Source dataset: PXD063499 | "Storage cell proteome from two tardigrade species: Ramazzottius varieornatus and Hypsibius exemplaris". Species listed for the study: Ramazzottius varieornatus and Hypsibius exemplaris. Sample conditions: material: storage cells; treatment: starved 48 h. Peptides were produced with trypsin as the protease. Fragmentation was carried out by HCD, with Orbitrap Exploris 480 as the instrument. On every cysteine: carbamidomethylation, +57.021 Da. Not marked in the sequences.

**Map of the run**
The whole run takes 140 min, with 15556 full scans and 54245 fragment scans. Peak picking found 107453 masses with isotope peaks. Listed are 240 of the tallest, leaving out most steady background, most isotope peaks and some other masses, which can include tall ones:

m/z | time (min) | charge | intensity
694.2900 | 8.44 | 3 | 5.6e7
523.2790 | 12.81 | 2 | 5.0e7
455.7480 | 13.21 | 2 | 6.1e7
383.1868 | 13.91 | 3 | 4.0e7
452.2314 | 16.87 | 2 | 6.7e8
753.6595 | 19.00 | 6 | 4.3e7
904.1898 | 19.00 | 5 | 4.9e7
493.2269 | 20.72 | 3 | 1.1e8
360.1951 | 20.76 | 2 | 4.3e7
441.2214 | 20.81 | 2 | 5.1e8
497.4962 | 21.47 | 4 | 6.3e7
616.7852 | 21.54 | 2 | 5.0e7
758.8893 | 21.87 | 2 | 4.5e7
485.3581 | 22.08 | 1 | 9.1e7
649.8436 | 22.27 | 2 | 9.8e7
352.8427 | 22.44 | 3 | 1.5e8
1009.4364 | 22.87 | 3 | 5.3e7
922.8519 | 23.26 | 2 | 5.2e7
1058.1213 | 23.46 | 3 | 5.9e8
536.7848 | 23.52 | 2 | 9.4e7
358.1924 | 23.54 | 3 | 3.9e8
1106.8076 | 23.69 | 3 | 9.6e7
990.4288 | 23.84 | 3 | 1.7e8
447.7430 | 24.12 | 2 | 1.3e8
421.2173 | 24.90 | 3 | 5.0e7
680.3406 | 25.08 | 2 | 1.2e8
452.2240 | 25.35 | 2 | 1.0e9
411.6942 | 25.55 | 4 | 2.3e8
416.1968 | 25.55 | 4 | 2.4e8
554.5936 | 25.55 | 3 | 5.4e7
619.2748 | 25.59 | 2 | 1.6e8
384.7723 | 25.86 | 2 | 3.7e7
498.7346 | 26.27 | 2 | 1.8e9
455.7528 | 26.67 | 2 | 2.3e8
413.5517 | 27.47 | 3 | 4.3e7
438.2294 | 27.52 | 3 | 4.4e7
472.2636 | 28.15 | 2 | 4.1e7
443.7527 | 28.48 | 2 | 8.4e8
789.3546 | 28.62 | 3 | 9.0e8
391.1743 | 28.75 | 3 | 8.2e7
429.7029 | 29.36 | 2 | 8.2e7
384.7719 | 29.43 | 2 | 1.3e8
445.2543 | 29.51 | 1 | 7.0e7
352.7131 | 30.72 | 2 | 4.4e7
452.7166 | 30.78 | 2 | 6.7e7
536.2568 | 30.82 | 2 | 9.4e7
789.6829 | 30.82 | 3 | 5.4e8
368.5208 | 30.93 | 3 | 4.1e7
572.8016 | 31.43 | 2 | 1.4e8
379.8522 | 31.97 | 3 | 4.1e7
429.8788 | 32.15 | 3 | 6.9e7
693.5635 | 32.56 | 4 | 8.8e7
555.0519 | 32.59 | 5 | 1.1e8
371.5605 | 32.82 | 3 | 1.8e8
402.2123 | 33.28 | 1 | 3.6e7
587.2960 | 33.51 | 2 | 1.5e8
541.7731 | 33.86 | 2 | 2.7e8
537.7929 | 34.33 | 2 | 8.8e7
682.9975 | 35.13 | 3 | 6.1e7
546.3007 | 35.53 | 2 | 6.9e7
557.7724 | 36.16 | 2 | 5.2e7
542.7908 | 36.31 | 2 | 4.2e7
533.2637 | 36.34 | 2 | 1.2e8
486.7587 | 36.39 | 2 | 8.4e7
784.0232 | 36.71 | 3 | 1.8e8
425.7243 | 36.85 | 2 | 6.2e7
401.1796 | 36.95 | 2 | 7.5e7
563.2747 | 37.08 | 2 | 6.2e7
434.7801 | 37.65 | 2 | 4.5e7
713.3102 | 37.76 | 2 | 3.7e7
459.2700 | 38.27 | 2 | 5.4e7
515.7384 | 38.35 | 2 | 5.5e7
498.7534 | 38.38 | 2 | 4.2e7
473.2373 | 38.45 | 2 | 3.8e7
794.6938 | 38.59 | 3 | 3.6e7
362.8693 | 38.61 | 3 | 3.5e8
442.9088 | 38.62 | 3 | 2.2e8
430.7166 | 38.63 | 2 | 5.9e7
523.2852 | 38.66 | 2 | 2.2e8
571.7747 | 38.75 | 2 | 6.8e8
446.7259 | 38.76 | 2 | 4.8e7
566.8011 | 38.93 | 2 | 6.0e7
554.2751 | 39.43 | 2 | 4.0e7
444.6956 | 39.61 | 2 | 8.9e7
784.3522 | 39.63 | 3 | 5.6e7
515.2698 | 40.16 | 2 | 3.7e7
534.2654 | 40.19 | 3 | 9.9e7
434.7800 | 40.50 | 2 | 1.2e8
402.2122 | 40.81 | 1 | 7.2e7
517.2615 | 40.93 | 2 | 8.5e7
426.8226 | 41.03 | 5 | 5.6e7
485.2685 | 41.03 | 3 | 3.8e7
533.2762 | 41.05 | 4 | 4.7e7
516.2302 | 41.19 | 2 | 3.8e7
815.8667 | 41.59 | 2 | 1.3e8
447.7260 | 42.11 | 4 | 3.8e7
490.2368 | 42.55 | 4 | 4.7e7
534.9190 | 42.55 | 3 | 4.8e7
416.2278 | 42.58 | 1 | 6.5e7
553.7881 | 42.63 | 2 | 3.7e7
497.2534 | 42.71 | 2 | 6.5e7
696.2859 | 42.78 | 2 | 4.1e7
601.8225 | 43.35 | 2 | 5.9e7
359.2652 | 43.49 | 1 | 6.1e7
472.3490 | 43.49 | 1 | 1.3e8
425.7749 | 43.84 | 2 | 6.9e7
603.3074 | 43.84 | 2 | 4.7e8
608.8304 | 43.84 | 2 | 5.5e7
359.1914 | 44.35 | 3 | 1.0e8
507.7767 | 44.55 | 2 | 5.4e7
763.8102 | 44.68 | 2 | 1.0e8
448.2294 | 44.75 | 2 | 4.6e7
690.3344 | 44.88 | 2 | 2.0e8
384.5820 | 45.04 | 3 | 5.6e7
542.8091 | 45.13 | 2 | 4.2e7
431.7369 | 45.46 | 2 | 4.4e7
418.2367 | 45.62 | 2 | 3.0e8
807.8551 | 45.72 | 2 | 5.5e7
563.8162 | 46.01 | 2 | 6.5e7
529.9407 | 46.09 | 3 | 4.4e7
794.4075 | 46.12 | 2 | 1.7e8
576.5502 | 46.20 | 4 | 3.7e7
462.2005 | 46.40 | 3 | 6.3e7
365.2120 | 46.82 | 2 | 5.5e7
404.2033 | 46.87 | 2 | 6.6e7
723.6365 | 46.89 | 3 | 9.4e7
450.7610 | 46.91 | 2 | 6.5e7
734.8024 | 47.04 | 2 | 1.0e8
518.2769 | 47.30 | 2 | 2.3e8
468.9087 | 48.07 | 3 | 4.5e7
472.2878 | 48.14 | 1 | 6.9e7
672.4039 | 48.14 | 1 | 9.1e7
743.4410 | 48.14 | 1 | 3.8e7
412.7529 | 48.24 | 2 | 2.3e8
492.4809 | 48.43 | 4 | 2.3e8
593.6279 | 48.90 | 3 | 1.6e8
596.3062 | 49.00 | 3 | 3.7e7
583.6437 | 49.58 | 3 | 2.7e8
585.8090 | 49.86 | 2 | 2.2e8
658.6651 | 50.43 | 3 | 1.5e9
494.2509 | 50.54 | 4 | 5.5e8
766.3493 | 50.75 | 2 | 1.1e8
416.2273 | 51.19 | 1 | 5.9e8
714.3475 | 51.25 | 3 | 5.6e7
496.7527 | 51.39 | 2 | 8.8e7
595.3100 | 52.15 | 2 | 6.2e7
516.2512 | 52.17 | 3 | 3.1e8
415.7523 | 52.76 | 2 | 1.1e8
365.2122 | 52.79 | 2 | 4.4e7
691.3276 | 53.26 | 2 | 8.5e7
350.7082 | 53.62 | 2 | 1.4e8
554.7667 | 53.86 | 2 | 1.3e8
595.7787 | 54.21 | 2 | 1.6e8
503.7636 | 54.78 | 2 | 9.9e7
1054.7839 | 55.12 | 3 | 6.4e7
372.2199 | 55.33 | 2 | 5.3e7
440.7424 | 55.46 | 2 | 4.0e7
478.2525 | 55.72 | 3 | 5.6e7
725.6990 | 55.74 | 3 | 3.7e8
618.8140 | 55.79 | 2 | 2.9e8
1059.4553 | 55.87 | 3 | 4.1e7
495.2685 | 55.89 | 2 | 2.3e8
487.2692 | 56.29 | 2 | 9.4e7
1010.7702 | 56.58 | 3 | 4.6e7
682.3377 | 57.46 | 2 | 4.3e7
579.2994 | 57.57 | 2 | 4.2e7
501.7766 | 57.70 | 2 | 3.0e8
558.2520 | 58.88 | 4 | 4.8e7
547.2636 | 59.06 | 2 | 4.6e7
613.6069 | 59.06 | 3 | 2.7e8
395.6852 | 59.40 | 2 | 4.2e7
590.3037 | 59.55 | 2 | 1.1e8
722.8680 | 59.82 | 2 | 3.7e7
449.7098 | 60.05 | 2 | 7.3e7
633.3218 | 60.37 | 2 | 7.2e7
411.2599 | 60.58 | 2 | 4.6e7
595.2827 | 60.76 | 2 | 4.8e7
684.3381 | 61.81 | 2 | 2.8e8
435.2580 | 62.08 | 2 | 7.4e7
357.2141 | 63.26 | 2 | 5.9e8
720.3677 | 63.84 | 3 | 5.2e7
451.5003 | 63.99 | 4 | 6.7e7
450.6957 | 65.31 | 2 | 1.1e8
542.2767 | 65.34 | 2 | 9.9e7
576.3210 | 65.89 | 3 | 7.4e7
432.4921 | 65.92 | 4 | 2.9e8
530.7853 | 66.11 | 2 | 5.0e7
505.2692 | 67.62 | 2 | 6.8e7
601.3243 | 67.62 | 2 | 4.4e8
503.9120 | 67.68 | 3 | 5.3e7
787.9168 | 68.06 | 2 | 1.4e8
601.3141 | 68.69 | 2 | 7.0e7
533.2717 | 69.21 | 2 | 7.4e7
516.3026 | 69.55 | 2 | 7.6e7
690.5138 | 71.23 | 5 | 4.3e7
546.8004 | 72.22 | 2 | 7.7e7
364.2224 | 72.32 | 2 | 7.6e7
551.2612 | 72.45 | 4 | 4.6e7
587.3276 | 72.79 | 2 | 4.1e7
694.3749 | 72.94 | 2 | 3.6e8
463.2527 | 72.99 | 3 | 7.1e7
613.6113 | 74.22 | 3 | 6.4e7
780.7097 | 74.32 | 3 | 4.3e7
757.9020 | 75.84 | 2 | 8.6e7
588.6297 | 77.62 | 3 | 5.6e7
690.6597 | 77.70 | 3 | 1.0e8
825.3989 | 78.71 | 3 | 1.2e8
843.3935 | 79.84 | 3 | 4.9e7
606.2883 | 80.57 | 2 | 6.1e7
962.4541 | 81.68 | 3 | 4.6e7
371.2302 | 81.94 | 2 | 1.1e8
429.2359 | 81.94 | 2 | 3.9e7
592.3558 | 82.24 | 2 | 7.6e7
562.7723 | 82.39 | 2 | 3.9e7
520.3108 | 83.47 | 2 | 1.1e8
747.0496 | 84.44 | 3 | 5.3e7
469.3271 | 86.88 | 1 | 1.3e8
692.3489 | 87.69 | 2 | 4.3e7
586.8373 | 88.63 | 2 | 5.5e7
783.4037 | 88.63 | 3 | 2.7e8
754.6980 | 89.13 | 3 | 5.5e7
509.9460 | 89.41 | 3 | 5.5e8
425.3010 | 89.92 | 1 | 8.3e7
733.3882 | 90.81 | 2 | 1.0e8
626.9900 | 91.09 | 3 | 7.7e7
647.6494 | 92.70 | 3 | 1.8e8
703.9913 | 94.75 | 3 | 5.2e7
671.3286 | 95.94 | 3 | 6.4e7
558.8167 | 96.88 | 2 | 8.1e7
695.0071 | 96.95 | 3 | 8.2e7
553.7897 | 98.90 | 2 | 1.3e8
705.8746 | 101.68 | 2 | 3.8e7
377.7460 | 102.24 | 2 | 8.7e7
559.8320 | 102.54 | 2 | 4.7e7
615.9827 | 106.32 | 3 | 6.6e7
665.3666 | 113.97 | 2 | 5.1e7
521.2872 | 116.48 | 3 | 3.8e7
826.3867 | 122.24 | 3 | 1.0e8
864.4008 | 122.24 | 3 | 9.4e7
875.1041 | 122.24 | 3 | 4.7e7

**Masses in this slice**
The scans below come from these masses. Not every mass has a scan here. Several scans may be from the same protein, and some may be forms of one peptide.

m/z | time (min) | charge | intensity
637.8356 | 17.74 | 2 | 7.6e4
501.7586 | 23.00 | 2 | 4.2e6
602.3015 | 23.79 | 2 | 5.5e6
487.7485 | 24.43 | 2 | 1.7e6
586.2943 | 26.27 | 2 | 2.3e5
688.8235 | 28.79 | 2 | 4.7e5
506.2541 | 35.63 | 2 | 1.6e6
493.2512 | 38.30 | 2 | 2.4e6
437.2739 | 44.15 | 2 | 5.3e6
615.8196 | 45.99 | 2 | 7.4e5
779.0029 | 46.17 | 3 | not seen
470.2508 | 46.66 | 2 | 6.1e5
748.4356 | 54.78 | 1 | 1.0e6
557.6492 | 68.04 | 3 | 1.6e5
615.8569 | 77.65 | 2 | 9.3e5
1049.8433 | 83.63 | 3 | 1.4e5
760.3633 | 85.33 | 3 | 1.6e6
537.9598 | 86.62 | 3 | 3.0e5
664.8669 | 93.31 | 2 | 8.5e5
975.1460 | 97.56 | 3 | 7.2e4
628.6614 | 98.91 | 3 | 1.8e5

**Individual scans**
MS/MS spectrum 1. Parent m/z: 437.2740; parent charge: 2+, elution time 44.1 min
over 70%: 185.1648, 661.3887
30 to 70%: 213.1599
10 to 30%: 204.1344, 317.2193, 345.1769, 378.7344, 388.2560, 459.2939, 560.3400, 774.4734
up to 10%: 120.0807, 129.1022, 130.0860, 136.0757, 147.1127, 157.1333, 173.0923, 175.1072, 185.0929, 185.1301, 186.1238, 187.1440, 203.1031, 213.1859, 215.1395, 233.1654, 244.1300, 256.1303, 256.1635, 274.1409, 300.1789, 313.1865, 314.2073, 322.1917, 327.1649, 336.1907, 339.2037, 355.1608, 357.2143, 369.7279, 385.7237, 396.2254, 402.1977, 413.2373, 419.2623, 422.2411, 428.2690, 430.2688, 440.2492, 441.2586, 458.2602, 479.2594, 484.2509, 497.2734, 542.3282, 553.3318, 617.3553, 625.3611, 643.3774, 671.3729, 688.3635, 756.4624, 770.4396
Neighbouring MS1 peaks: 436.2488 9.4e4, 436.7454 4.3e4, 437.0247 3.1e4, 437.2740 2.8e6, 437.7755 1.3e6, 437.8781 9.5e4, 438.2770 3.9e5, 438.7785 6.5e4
Fragment matches: 147.1127 (y1 +K); 204.1344 (y2 +G); 317.2193 (y3 +L); 388.2560 (y4 +A); 459.2939 (y5 +A); 560.3400 (y6 +T); 661.3887 (y7 +T); 774.4734 (y8 +L); 213.1599 (b2 +VL); 314.2073 (b3 +T); 129.1022 (y1-H2O); 130.0860 (y1-NH3); 186.1238 (y2-H2O); 542.3282 (y6-H2O); 643.3774 (y7-H2O); 322.1917 (y7-H2O++); 756.4624 (y8-H2O); 378.7344 (y8-H2O++); 185.1648 (a2); 428.2690 (parent-H2O++); 157.1333 (internal-AL-CO); 173.0923 (internal-TA); 175.1072 (internal-TT-CO); 185.0929 (internal-TT-H2O); 185.1301 (internal-AL); 187.1440 (internal-LT-CO); 203.1031 (internal-TT); 215.1395 (internal-LT); 244.1300 (internal-TAA); 256.1303 (internal-TTA-H2O); 256.1635 (internal-AAL); 274.1409 (internal-TTA); 313.1865 (internal-AALG); 345.1769 (internal-TTAA); 357.2143 (internal-TAAL)
Best hit: VLTTAALGK
Assignment confidence: 99%
Source protein: Dehydrogenase/reductase SDR family member 1 (RvY_01448-1, A0A1D1UGC3)

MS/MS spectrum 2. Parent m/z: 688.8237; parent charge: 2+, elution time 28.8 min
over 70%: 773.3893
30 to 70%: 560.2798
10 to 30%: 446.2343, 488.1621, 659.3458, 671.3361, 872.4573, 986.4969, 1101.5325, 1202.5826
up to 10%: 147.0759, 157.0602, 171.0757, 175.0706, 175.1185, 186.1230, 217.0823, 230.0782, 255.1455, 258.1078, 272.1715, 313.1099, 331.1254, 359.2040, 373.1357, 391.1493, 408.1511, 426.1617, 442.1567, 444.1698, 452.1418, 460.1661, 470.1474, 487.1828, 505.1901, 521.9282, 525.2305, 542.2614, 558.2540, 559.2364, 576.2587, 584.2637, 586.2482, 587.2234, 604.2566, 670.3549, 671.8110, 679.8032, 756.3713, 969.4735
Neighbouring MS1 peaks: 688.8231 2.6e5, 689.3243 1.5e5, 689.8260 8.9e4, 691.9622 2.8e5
Fragment matches: 175.1185 (y1 +R); 272.1715 (y2 +P); 359.2040 (y3 +S); 446.2343 (y4 +S); 560.2798 (y5 +N); 659.3458 (y6 +V); 773.3893 (y7 +N); 872.4573 (y8 +V); 986.4969 (y9 +N); 1101.5325 (y10 +D); 1202.5826 (y11 +T); 175.0706 (b2 +SS); 391.1493 (b4 +TD); 505.1901 (b5 +N); 604.2566 (b6 +V); 255.1455 (y2-NH3); 542.2614 (y5-H2O); 756.3713 (y7-NH3); 969.4735 (y9-NH3); 157.0602 (b2-H2O); 258.1078 (b3-H2O); 373.1357 (b4-H2O); 487.1828 (b5-H2O); 488.1621 (b5-NH3); 586.2482 (b6-H2O); 587.2234 (b6-NH3); 147.0759 (a2); 576.2587 (a6); 217.0823 (internal-TD); 230.0782 (internal-DN); 331.1254 (internal-TDN)
Best hit: SSTDNVNVNSSPR
Assignment confidence: 99%
Source protein: Uncharacterized protein (RvY_17486-1, A0A1D1W291)

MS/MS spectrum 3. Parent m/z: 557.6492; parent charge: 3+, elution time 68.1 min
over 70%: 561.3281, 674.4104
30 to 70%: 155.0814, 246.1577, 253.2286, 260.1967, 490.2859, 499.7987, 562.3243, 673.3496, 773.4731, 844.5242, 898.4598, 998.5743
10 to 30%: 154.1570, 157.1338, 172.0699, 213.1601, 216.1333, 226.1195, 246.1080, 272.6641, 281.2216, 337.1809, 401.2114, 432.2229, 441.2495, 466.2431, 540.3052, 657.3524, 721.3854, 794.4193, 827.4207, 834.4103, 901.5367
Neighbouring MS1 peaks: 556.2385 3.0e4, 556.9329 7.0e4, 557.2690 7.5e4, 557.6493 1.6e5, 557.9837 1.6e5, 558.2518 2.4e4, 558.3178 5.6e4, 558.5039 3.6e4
Fragment matches: 260.1967 (y2 +LK); 490.2859 (y4 +TE); 561.3281 (y5 +A); 674.4104 (y6 +L); 773.4731 (y7 +V); 844.5242 (y8 +A); 901.5367 (y9 +G); 998.5743 (y10 +P); 499.7987 (y10++); 216.1333 (b2 +SK); 673.3496 (b6); 337.1809 (b6++); 827.4207 (b8 +PG); 898.4598 (b9 +A); 155.0814 (internal-PG); 213.1601 (internal-VL); 226.1195 (internal-QP)
Best hit: SKLDTQPGAVLATELK
Assignment confidence: 99%
Source protein: Eukaryotic translation initiation factor 3 subunit D (RvY_03176-1, A0A1D1UN05)

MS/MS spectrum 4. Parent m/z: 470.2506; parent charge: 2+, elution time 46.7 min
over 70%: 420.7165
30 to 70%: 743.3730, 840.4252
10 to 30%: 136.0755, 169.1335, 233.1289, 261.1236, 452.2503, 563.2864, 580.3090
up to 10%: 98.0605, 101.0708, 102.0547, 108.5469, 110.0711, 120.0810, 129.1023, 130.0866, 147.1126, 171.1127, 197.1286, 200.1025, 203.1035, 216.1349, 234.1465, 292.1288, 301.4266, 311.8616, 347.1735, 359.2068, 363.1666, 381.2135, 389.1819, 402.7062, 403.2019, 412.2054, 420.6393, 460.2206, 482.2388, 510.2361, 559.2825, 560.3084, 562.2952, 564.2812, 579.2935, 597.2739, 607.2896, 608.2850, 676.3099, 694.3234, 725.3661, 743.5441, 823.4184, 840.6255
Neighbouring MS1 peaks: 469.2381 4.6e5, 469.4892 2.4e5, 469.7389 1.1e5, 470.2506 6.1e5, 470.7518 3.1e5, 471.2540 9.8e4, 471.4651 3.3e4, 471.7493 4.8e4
Fragment matches: 147.1126 (y1 +K); 234.1465 (y2 +S); 381.2135 (y3 +F); 452.2503 (y4 +A); 580.3090 (y5 +Q); 743.3730 (y6 +Y); 840.4252 (y7 +P); 420.7165 (y7++); 197.1286 (b2 +VP); 559.2825 (b5 +YQA); 129.1023 (y1-H2O); 130.0866 (y1-NH3); 216.1349 (y2-H2O); 562.2952 (y5-H2O); 563.2864 (y5-NH3); 725.3661 (y6-H2O); 412.2054 (y7-NH3++); 169.1335 (a2); 200.1025 (internal-QA); 233.1289 (internal-PY-CO); 261.1236 (internal-PY); 292.1288 (internal-YQ); 347.1735 (internal-QAF); 363.1666 (internal-YQA); 389.1819 (internal-PYQ); 460.2206 (internal-PYQA); 510.2361 (internal-YQAF); 607.2896 (internal-PYQAF); 694.3234 (internal-PYQAFS); 101.0708 (imm. Q); 120.0810 (imm. F); 136.0755 (imm. Y)
Best hit: VPYQAFSK
Assignment confidence: 99%
Source protein: Eukaryotic translation initiation factor 3 subunit D (RvY_03176-1, A0A1D1UN05)

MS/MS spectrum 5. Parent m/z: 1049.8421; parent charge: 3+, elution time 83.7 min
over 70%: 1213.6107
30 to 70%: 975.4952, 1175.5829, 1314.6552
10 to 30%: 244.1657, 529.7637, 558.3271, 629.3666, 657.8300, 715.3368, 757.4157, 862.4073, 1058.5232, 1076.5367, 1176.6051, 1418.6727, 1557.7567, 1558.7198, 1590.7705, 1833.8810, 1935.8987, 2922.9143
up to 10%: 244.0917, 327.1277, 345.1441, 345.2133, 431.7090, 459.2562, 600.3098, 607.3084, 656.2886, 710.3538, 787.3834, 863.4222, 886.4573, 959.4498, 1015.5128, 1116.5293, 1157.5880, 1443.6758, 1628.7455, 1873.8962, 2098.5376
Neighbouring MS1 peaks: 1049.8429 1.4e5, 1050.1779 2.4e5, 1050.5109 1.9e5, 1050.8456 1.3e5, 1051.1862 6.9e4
Fragment matches: 244.1657 (y2 +PK); 345.2133 (y3 +T); 459.2562 (y4 +N); 558.3271 (y5 +V); 629.3666 (y6 +A); 757.4157 (y8 +GA); 886.4573 (y9 +E); 1015.5128 (y10 +E); 1213.6107 (y12 +PT); 607.3084 (y12++); 1314.6552 (y13 +T); 657.8300 (y13++); 1443.6758 (y14 +E); 1557.7567 (y15 +N); 1628.7455 (y16 +A); 600.3098 (b5); 715.3368 (b6 +D); 862.4073 (b7 +F); 431.7090 (b7++); 975.4952 (b8 +L); 1076.5367 (b9 +T); 1175.5829 (b10 +V); 1418.6727 (b12 +NE); 1590.7705 (b14 +TA); 1833.8810 (b16 +NE); 1058.5232 (b9-H2O); 529.7637 (b9-H2O++); 1157.5880 (b10-H2O); 787.3834 (b14-NH3++); 959.4498 (b17-NH3++); 244.0917 (internal-NE)
Best hit: NRSELDFLTVNETANETPTEEGAAVNTPK
Assignment confidence: 99%
Source protein: Eukaryotic translation initiation factor 3 subunit D (RvY_03176-1, A0A1D1UN05)

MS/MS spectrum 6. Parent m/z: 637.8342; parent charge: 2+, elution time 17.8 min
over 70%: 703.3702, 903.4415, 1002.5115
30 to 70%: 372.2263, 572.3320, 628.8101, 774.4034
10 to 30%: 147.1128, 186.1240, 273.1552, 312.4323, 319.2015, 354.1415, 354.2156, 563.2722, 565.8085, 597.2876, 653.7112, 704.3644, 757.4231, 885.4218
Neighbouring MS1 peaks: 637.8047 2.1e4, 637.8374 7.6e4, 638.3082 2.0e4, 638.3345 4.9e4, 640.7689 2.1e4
Fragment matches: 147.1128 (y1 +K); 319.2015 (y3 +TA); 703.3702 (y7); 774.4034 (y8 +A); 903.4415 (y9 +E); 1002.5115 (y10 +V); 565.8085 (y11++ +K); 273.1552 (b3 +SGK); 372.2263 (b4 +V); 885.4218 (y9-H2O); 354.2156 (b4-H2O); 186.1240 (internal-GK)
Best hit: SGKVEAPTGETAK
Assignment confidence: 99%
Source protein: Dehydrogenase/reductase SDR family member 1 (RvY_01448-1, A0A1D1UGC3)

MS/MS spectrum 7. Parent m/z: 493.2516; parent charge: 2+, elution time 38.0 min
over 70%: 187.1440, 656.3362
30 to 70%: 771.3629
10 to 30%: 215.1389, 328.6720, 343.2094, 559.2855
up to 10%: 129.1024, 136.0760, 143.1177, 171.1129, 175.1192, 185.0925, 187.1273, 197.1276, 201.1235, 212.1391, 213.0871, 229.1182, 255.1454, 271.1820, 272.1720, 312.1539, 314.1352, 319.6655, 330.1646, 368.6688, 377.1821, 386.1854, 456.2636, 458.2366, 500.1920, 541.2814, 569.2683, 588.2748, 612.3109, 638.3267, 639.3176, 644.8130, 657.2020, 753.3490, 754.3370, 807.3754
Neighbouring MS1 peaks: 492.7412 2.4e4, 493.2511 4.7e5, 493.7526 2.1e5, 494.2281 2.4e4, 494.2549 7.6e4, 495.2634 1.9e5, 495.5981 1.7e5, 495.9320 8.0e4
Fragment matches: 175.1192 (y1 +R); 272.1720 (y2 +P); 343.2094 (y3 +A); 458.2366 (y4 +D); 559.2855 (y5 +T); 656.3362 (y6 +P); 328.6720 (y6++); 771.3629 (y7 +D); 386.1854 (y7++); 215.1389 (b2 +TL); 330.1646 (b3 +D); 255.1454 (y2-NH3); 638.3267 (y6-H2O); 319.6655 (y6-H2O++); 753.3490 (y7-H2O); 754.3370 (y7-NH3); 377.1821 (y7-H2O++); 197.1276 (b2-H2O); 312.1539 (b3-H2O); 187.1440 (a2); 185.0925 (internal-DP-CO); 201.1235 (internal-LD-CO); 213.0871 (internal-DP); 229.1182 (internal-LD); 314.1352 (internal-DPT)
Best hit: TLDPTDAPR
Assignment confidence: 99%
Source protein: Dehydrogenase/reductase SDR family member 1 (RvY_01448-1, A0A1D1UGC3)

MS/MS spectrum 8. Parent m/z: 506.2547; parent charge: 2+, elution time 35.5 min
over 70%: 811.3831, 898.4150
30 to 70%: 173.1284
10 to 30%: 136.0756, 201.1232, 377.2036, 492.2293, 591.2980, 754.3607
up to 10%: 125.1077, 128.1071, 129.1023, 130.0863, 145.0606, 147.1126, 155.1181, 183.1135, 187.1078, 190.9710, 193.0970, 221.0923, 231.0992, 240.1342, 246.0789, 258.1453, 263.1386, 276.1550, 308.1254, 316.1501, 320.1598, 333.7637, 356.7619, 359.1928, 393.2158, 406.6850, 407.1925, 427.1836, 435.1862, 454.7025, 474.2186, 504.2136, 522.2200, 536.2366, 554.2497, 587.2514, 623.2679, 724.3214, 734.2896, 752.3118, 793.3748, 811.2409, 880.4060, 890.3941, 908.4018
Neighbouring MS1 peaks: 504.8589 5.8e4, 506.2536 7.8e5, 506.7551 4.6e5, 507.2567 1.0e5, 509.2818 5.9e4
Fragment matches: 147.1126 (y1 +K); 276.1550 (y2 +E); 377.2036 (y3 +T); 492.2293 (y4 +D); 591.2980 (y5 +V); 754.3607 (y6 +Y); 811.3831 (y7 +G); 898.4150 (y8 +S); 201.1232 (b2 +LS); 258.1453 (b3 +G); 129.1023 (y1-H2O); 130.0863 (y1-NH3); 359.1928 (y3-H2O); 474.2186 (y4-H2O); 793.3748 (y7-H2O); 880.4060 (y8-H2O); 183.1135 (b2-H2O); 240.1342 (b3-H2O); 173.1284 (a2); 145.0606 (internal-SG); 193.0970 (internal-GY-CO); 221.0923 (internal-GY); 231.0992 (internal-TE); 263.1386 (internal-YV); 308.1254 (internal-SGY); 316.1501 (internal-VDT); 320.1598 (internal-GYV); 407.1925 (internal-SGYV); 435.1862 (internal-GYVD); 136.0756 (imm. Y)
Best hit: LSGYVDTEK
Assignment confidence: 99%
Source protein: Uncharacterized protein (RvY_12765-1, A0A1D1VR13)

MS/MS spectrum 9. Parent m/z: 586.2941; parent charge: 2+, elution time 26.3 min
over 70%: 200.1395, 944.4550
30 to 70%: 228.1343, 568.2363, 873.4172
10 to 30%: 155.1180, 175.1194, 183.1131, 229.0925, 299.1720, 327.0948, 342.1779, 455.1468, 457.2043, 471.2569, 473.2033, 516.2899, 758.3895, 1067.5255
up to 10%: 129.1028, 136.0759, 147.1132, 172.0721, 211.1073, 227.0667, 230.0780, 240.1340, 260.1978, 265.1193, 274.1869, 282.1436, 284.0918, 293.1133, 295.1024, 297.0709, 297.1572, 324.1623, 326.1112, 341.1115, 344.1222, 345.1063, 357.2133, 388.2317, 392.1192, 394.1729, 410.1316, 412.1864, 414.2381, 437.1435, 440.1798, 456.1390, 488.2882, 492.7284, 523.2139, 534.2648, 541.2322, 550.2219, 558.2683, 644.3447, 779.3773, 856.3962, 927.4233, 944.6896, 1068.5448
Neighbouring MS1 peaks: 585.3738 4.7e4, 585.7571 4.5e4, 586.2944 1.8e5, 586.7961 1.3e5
Fragment matches: 175.1194 (y1 +R); 274.1869 (y2 +V); 388.2317 (y3 +N); 516.2899 (y4 +Q); 644.3447 (y5 +Q); 758.3895 (y6 +N); 873.4172 (y7 +D); 944.4550 (y8 +A); 228.1343 (b2 +NL); 299.1720 (b3 +A); 856.3962 (y7-NH3); 927.4233 (y8-NH3); 211.1073 (b2-NH3); 282.1436 (b3-NH3); 200.1395 (a2); 230.0780 (internal-DN); 342.1779 (internal-QNV)
Best hit: NLADNQQNVR
Assignment confidence: 99%
Source protein: Eukaryotic translation initiation factor 3 subunit D (RvY_03176-1, A0A1D1UN05)

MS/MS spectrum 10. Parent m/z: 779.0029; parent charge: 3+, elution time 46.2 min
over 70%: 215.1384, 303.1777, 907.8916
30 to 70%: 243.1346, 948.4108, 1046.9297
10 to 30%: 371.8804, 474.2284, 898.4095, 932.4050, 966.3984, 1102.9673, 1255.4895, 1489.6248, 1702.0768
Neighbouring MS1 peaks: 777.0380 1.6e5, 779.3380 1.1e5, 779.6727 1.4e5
Fragment matches: 303.1777 (y2 +QR); 1489.6248 (y12); 907.8916 (y15++ +PNN); 1046.9297 (y17++ +YD); 243.1346 (b2 +LE); 215.1384 (a2)
Best hit: LEYDPNNPHNNEYETSDQR
Assignment confidence: 60%
Source protein: Uncharacterized protein (RvY_08227, A0A1D1V533), if the peptide is right

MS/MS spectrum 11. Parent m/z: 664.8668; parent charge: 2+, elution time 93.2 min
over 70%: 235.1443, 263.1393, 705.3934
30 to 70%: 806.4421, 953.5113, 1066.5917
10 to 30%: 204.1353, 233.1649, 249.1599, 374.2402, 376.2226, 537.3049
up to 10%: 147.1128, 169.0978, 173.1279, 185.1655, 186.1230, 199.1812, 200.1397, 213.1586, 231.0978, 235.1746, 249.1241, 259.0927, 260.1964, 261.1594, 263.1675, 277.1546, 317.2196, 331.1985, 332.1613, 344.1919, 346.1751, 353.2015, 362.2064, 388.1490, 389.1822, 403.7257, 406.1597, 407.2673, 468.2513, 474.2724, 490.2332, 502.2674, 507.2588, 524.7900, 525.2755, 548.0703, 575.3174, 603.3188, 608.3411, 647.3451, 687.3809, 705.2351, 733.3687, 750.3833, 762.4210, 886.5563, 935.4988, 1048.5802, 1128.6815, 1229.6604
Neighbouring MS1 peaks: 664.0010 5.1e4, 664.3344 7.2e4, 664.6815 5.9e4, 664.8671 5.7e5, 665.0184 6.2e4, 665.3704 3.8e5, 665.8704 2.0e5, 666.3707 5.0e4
Fragment matches: 147.1128 (y1 +K); 204.1353 (y2 +G); 317.2196 (y3 +I); 374.2402 (y4 +G); 537.3049 (y5 +Y); 608.3411 (y6 +A); 705.3934 (y7 +P); 353.2015 (y7++); 806.4421 (y8 +T); 403.7257 (y8++); 953.5113 (y9 +F); 1066.5917 (y10 +L); 1229.6604 (y11 +Y); 263.1393 (b2 +VY); 376.2226 (b3 +L); 186.1230 (y2-H2O); 935.4988 (y9-H2O); 468.2513 (y9-H2O++); 1048.5802 (y10-H2O); 524.7900 (y10-H2O++); 235.1443 (a2); 169.0978 (internal-PA); 233.1649 (internal-LF-CO); 249.1241 (internal-FT); 249.1599 (internal-YL-CO); 261.1594 (internal-LF); 277.1546 (internal-YL); 332.1613 (internal-PAY); 346.1751 (internal-FTP); 362.2064 (internal-LFT); 389.1822 (internal-PAYG); 502.2674 (internal-PAYGI); 525.2755 (internal-YLFT)
Best hit: VYLFTPAYGIGK
Assignment confidence: 99%
Source protein: Dehydrogenase/reductase SDR family member 1 (RvY_01448-1, A0A1D1UGC3)

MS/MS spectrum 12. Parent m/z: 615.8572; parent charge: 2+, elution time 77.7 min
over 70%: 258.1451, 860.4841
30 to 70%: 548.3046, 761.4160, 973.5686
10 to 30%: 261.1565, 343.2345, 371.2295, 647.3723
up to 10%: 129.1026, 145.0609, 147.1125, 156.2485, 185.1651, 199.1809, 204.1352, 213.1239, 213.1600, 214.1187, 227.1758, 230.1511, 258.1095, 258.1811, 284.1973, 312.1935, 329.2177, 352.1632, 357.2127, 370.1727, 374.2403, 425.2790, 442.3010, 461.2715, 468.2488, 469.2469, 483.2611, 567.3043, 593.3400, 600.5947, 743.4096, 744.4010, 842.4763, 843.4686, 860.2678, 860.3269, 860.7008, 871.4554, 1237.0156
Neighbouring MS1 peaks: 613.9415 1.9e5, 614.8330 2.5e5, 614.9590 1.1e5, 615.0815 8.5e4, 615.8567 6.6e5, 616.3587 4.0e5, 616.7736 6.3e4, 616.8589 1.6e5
Fragment matches: 147.1125 (y1 +K); 204.1352 (y2 +G); 261.1565 (y3 +G); 374.2403 (y4 +L); 461.2715 (y5 +S); 548.3046 (y6 +S); 647.3723 (y7 +V); 761.4160 (y8 +N); 860.4841 (y9 +V); 973.5686 (y10 +I); 145.0609 (b2 +SG); 258.1451 (b3 +L); 371.2295 (b4 +I); 129.1026 (y1-H2O); 357.2127 (y4-NH3); 743.4096 (y8-H2O); 842.4763 (y9-H2O); 230.1511 (a3); 343.2345 (a4); 185.1651 (internal-IV-CO); 199.1809 (internal-LI-CO); 213.1600 (internal-IV); 214.1187 (internal-VN); 227.1758 (internal-LI); 284.1973 (internal-GLI)
Best hit: SGLIVNVSSLGGK
Assignment confidence: 99%
Source protein: Dehydrogenase/reductase SDR family member 1 (RvY_01448-1, A0A1D1UGC3)

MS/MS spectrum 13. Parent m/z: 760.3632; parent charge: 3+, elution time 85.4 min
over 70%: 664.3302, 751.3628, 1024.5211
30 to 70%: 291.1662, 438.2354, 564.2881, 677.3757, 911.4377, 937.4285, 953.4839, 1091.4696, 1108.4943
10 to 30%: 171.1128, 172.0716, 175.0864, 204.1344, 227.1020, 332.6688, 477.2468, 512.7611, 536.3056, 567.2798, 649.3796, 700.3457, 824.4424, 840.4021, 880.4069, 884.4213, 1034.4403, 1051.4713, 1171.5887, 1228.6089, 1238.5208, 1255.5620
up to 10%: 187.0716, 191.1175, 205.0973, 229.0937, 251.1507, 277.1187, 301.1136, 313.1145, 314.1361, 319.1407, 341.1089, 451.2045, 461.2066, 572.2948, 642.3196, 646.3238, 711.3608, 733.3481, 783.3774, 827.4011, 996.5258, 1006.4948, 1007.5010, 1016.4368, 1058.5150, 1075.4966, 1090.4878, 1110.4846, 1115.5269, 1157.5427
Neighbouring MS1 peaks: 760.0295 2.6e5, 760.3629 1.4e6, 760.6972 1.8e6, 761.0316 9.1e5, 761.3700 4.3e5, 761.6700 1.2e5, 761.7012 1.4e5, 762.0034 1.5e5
Fragment matches: 204.1344 (y2 +GK); 291.1662 (y3 +S); 438.2354 (y4 +F); 567.2798 (y5 +E); 664.3302 (y6 +P); 332.6688 (y6++); 751.3628 (y7 +S); 880.4069 (y8 +E); 937.4285 (y9 +G); 1051.4713 (y10 +N); 1108.4943 (y11 +G); 1255.5620 (y12 +F); 171.1128 (b2 +IG); 564.2881 (b6); 677.3757 (b7 +I); 824.4424 (b8 +F); 953.4839 (b9 +E); 477.2468 (b9++); 1024.5211 (b10 +A); 512.7611 (b10++); 1171.5887 (b11 +F); 1228.6089 (b12 +G); 700.3457 (b14++ +NG); 646.3238 (y6-H2O); 733.3481 (y7-H2O); 1034.4403 (y10-NH3); 1090.4878 (y11-H2O); 1091.4696 (y11-NH3); 1007.5010 (b10-NH3); 649.3796 (a7); 996.5258 (a10); 172.0716 (internal-GN); 187.0716 (internal-GE); 205.0973 (internal-FG); 227.1020 (internal-PE); 229.0937 (internal-GNG); 251.1507 (internal-HI); 277.1187 (internal-FE); 301.1136 (internal-NGE); 314.1361 (internal-ESP); 319.1407 (internal-FGN); 461.2066 (internal-SPEF)
Best hit: IGANAHIFEAFGNGESPEFSGK
Assignment confidence: 99%
Source protein: Dehydrogenase/reductase SDR family member 1 (RvY_01448-1, A0A1D1UGC3)

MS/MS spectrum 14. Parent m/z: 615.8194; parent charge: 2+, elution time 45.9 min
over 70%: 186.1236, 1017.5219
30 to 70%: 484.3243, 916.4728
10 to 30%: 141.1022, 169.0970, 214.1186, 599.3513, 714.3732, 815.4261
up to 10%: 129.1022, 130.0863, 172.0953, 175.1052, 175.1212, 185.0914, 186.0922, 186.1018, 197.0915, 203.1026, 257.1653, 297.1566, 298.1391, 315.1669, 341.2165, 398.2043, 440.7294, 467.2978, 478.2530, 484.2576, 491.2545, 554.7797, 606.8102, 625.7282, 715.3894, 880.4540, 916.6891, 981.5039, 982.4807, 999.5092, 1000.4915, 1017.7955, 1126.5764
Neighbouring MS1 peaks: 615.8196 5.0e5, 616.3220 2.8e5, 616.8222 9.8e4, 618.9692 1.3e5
Fragment matches: 175.1212 (y1 +R); 484.3243 (y4 +PVI); 599.3513 (y5 +D); 714.3732 (y6 +D); 815.4261 (y7 +T); 916.4728 (y8 +T); 1017.5219 (y9 +T); 214.1186 (b2 +NV); 315.1669 (b3 +T); 467.2978 (y4-NH3); 999.5092 (y9-H2O); 1000.4915 (y9-NH3); 197.0915 (b2-NH3); 297.1566 (b3-H2O); 298.1391 (b3-NH3); 398.2043 (b4-H2O); 186.1236 (a2); 606.8102 (parent-H2O++); 185.0914 (internal-TT-H2O); 203.1026 (internal-TT)
Best hit: NVTTTDDPVIR
Assignment confidence: 99%
Source protein: Eukaryotic translation initiation factor 3 subunit D (RvY_03176-1, A0A1D1UN05)

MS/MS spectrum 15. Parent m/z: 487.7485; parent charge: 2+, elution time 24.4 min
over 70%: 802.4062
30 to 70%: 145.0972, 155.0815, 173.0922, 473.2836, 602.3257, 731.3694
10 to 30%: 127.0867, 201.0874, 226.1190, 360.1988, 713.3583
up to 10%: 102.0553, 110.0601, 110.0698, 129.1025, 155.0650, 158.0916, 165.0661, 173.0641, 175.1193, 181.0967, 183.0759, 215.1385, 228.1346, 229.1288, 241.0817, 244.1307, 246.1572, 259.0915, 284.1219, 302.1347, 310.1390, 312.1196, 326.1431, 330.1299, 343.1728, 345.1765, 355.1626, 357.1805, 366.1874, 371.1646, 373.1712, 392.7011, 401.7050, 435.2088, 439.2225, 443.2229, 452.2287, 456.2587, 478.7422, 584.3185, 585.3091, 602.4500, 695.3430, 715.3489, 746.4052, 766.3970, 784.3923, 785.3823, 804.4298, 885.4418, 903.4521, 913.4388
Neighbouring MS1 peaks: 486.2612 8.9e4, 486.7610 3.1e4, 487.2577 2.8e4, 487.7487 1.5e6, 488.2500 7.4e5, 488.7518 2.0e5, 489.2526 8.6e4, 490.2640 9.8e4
Fragment matches: 175.1193 (y1 +R); 246.1572 (y2 +A); 360.1988 (y3 +N); 473.2836 (y4 +I); 602.3257 (y5 +E); 731.3694 (y6 +E); 366.1874 (y6++); 802.4062 (y7 +A); 401.7050 (y7++); 903.4521 (y8 +T); 452.2287 (y8++); 173.0922 (b2 +AT); 244.1307 (b3 +A); 373.1712 (b4 +E); 158.0916 (y1-NH3); 229.1288 (y2-NH3); 343.1728 (y3-NH3); 456.2587 (y4-NH3); 584.3185 (y5-H2O); 713.3583 (y6-H2O); 357.1805 (y6-H2O++); 784.3923 (y7-H2O); 785.3823 (y7-NH3); 392.7011 (y7-H2O++); 885.4418 (y8-H2O); 443.2229 (y8-H2O++); 155.0815 (b2-H2O); 226.1190 (b3-H2O); 355.1626 (b4-H2O); 145.0972 (a2); 345.1765 (a4); 478.7422 (parent-H2O++); 183.0759 (internal-AE-H2O); 201.0874 (internal-AE); 228.1346 (internal-IN); 241.0817 (internal-EE-H2O); 259.0915 (internal-EE); 284.1219 (internal-TAE-H2O); 302.1347 (internal-TAE); 312.1196 (internal-AEE-H2O); 330.1299 (internal-AEE); 102.0553 (imm. E)
Best hit: ATAEEINAR
Assignment confidence: 99%
Source protein: Dehydrogenase/reductase SDR family member 1 (RvY_01448-1, A0A1D1UGC3)

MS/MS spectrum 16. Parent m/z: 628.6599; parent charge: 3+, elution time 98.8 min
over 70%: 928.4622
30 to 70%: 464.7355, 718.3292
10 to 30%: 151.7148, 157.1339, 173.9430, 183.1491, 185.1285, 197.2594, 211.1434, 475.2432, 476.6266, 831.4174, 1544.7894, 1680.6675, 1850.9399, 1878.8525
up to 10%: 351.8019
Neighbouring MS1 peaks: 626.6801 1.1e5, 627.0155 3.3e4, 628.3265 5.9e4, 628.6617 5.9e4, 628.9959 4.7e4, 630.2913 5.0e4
Fragment matches: no assignments
Best hit: not identified

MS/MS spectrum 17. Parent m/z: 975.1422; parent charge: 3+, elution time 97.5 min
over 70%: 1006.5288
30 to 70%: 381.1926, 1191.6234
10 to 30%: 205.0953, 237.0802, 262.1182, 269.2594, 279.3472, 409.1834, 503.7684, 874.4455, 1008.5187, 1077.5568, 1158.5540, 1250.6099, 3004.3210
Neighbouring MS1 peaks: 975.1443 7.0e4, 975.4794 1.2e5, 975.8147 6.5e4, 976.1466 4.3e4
Fragment matches: 1006.5288 (y10); 503.7684 (y10++); 1077.5568 (y11 +A); 1191.6234 (y12 +N); 205.0953 (b2 +GF); 262.1182 (b3 +G); 409.1834 (b4 +F); 381.1926 (a4)
Best hit: GFGFVTYGDTSSAETVLNAPPGSHVIDGK
Assignment confidence: 60%
Source protein: RRM domain-containing protein (RvY_07884, A0A1D1V3V1), if the peptide is right

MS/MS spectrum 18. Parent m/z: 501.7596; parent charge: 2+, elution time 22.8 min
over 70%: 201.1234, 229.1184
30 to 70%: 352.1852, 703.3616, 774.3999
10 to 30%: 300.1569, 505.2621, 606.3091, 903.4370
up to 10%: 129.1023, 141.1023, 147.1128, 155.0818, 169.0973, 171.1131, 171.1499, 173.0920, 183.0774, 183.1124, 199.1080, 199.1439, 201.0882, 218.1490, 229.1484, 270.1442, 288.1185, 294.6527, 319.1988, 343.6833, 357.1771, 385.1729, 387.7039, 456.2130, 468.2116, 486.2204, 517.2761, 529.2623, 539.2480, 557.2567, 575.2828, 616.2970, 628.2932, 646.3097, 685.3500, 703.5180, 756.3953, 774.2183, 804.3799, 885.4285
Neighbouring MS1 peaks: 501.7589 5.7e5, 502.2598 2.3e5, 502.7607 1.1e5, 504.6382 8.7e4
Compared with scan 6, the neutral mass is about 272.15 Da lighter. Recurring here: scan 6's y1, y3, y7, y8 and y9.
Fragment matches: 147.1128 (y1 +K); 218.1490 (y2 +A); 319.1988 (y3 +T); 505.2621 (y5 +GE); 606.3091 (y6 +T); 703.3616 (y7 +P); 352.1852 (y7++); 774.3999 (y8 +A); 387.7039 (y8++); 903.4370 (y9 +E); 229.1184 (b2 +VE); 300.1569 (b3 +A); 129.1023 (y1-H2O); 294.6527 (y6-H2O++); 685.3500 (y7-H2O); 756.3953 (y8-H2O); 885.4285 (y9-H2O); 201.1234 (a2); 141.1023 (internal-AP-CO); 155.0818 (internal-TA-H2O); 169.0973 (internal-AP); 171.1131 (internal-PT-CO); 173.0920 (internal-TA); 183.0774 (internal-EA-H2O); 199.1080 (internal-PT); 201.0882 (internal-EA); 270.1442 (internal-APT); 288.1185 (internal-TGE); 385.1729 (internal-PTGE); 486.2204 (internal-PTGET); 557.2567 (internal-PTGETA)
Best hit: VEAPTGETAK
Assignment confidence: 99%
Source protein: Dehydrogenase/reductase SDR family member 1 (RvY_01448-1, A0A1D1UGC3)

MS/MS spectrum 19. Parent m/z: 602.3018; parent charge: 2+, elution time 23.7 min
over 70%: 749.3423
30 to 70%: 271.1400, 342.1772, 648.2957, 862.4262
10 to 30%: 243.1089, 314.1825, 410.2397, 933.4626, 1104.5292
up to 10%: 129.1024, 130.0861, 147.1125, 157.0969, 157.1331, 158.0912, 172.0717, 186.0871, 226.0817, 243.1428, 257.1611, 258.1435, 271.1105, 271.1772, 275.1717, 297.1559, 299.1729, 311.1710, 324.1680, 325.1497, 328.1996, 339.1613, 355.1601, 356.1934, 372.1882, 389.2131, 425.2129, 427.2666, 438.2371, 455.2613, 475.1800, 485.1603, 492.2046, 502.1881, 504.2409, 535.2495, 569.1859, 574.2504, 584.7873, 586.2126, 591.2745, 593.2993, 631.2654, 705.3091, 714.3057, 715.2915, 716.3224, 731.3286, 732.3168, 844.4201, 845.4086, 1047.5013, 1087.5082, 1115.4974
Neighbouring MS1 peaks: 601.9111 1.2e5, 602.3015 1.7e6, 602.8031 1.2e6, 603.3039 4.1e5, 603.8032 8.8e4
Fragment matches: 147.1125 (y1 +K); 275.1717 (y2 +Q); 389.2131 (y3 +N); 504.2409 (y4 +D); 591.2745 (y5 +S); 648.2957 (y6 +G); 749.3423 (y7 +T); 862.4262 (y8 +I); 933.4626 (y9 +A); 1047.5013 (y10 +N); 1104.5292 (y11 +G); 157.0969 (b2 +VG); 271.1400 (b3 +N); 342.1772 (b4 +A); 455.2613 (b5 +I); 130.0861 (y1-NH3); 257.1611 (y2-H2O); 258.1435 (y2-NH3); 372.1882 (y3-NH3); 574.2504 (y5-NH3); 631.2654 (y6-NH3); 731.3286 (y7-H2O); 732.3168 (y7-NH3); 844.4201 (y8-H2O); 1087.5082 (y11-NH3); 324.1680 (b4-H2O); 325.1497 (b4-NH3); 438.2371 (b5-NH3); 129.1024 (a2); 243.1428 (a3); 314.1825 (a4); 427.2666 (a5); 593.2993 (parent-H2O++); 158.0912 (internal-NA-CO); 172.0717 (internal-GN); 186.0871 (internal-NA); 243.1089 (internal-NQ); 299.1729 (internal-NAI); 356.1934 (internal-GNAI)
Best hit: VGNAITGSDNQK
Assignment confidence: 99%
Source protein: Hydrophobin (RvY_12768-1, A0A1D1VML7)

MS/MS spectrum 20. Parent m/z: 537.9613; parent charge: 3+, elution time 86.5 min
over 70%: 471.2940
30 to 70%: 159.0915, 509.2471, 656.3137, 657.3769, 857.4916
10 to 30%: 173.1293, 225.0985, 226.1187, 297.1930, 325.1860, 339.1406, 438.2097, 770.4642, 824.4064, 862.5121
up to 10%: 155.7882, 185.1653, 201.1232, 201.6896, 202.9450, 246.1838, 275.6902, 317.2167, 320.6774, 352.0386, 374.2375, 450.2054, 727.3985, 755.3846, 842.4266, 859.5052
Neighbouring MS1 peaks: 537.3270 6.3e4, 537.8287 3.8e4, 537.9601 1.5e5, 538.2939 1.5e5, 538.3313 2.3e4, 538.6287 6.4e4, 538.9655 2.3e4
Fragment matches: 246.1838 (y2 +VK); 317.2167 (y3 +A); 374.2375 (y4 +G); 471.2940 (y5 +P); 657.3769 (y6 +W); 770.4642 (y7 +L); 857.4916 (y8 +S); 225.0985 (b2 +SH); 339.1406 (b3 +N); 438.2097 (b4 +V); 509.2471 (b5 +A); 656.3137 (b6 +F); 755.3846 (b7 +V); 842.4266 (b8 +S); 320.6774 (y6-NH3++); 824.4064 (b8-H2O); 173.1293 (internal-SL-CO); 201.1232 (internal-SL); 226.1187 (internal-PGA); 325.1860 (internal-PGAV); 159.0915 (imm. W)
Best hit: SHNVAFVSLWPGAVK
Assignment confidence: 99%
Source protein: Dehydrogenase/reductase SDR family member 1 (RvY_01448-1, A0A1D1UGC3)

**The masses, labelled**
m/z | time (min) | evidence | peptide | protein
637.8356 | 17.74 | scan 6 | SGKVEAPTGETAK | Dehydrogenase/reductase SDR family member 1 (A0A1D1UGC3)
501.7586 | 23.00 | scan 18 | VEAPTGETAK | Dehydrogenase/reductase SDR family member 1 (A0A1D1UGC3)
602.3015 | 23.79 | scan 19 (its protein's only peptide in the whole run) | VGNAITGSDNQK | Hydrophobin (A0A1D1VML7) (rests on one peptide)
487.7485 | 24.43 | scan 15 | ATAEEINAR | Dehydrogenase/reductase SDR family member 1 (A0A1D1UGC3)
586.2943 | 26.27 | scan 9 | NLADNQQNVR | Eukaryotic translation initiation factor 3 subunit D (A0A1D1UN05)
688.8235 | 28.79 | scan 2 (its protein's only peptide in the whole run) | SSTDNVNVNSSPR | Uncharacterized protein (A0A1D1W291) (rests on one peptide)
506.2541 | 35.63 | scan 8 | LSGYVDTEK | Uncharacterized protein (A0A1D1VR13)
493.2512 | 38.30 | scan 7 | TLDPTDAPR | Dehydrogenase/reductase SDR family member 1 (A0A1D1UGC3)
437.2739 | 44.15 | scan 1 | VLTTAALGK | Dehydrogenase/reductase SDR family member 1 (A0A1D1UGC3)
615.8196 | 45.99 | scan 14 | NVTTTDDPVIR | Eukaryotic translation initiation factor 3 subunit D (A0A1D1UN05)
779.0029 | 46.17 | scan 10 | LEYDPNNPHNNEYETSDQR (uncertain) | Uncharacterized protein (A0A1D1V533), if the peptide is right
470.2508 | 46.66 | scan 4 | VPYQAFSK | Eukaryotic translation initiation factor 3 subunit D (A0A1D1UN05)
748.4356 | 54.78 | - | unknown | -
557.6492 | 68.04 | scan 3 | SKLDTQPGAVLATELK | Eukaryotic translation initiation factor 3 subunit D (A0A1D1UN05)
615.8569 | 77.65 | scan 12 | SGLIVNVSSLGGK | Dehydrogenase/reductase SDR family member 1 (A0A1D1UGC3)
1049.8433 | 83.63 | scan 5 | NRSELDFLTVNETANETPTEEGAAVNTPK | Eukaryotic translation initiation factor 3 subunit D (A0A1D1UN05)
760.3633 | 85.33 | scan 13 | IGANAHIFEAFGNGESPEFSGK | Dehydrogenase/reductase SDR family member 1 (A0A1D1UGC3)
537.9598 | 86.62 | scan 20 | SHNVAFVSLWPGAVK | Dehydrogenase/reductase SDR family member 1 (A0A1D1UGC3)
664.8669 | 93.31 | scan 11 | VYLFTPAYGIGK | Dehydrogenase/reductase SDR family member 1 (A0A1D1UGC3)
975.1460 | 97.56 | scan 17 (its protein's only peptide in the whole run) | GFGFVTYGDTSSAETVLNAPPGSHVIDGK (uncertain) | RRM domain-containing protein (A0A1D1V3V1), if the peptide is right (rests on one peptide)
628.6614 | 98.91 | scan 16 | unknown | -

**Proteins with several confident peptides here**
- Scans 1, 6, 7, 11, 12, 13, 15, 18 and 20: 9 peptides of Dehydrogenase/reductase SDR family member 1 (RvY_01448-1, A0A1D1UGC3). These scans cover residues 43-51, 58-66, 154-178, 194-208, 221-255 and 273-281 of its 297 residues.
- Scans 3, 4, 5, 9 and 14: 5 peptides of Eukaryotic translation initiation factor 3 subunit D (RvY_03176-1, A0A1D1UN05). These scans cover residues 30-37, 115-124, 232-242, 295-323 and 425-440 of its 570 residues.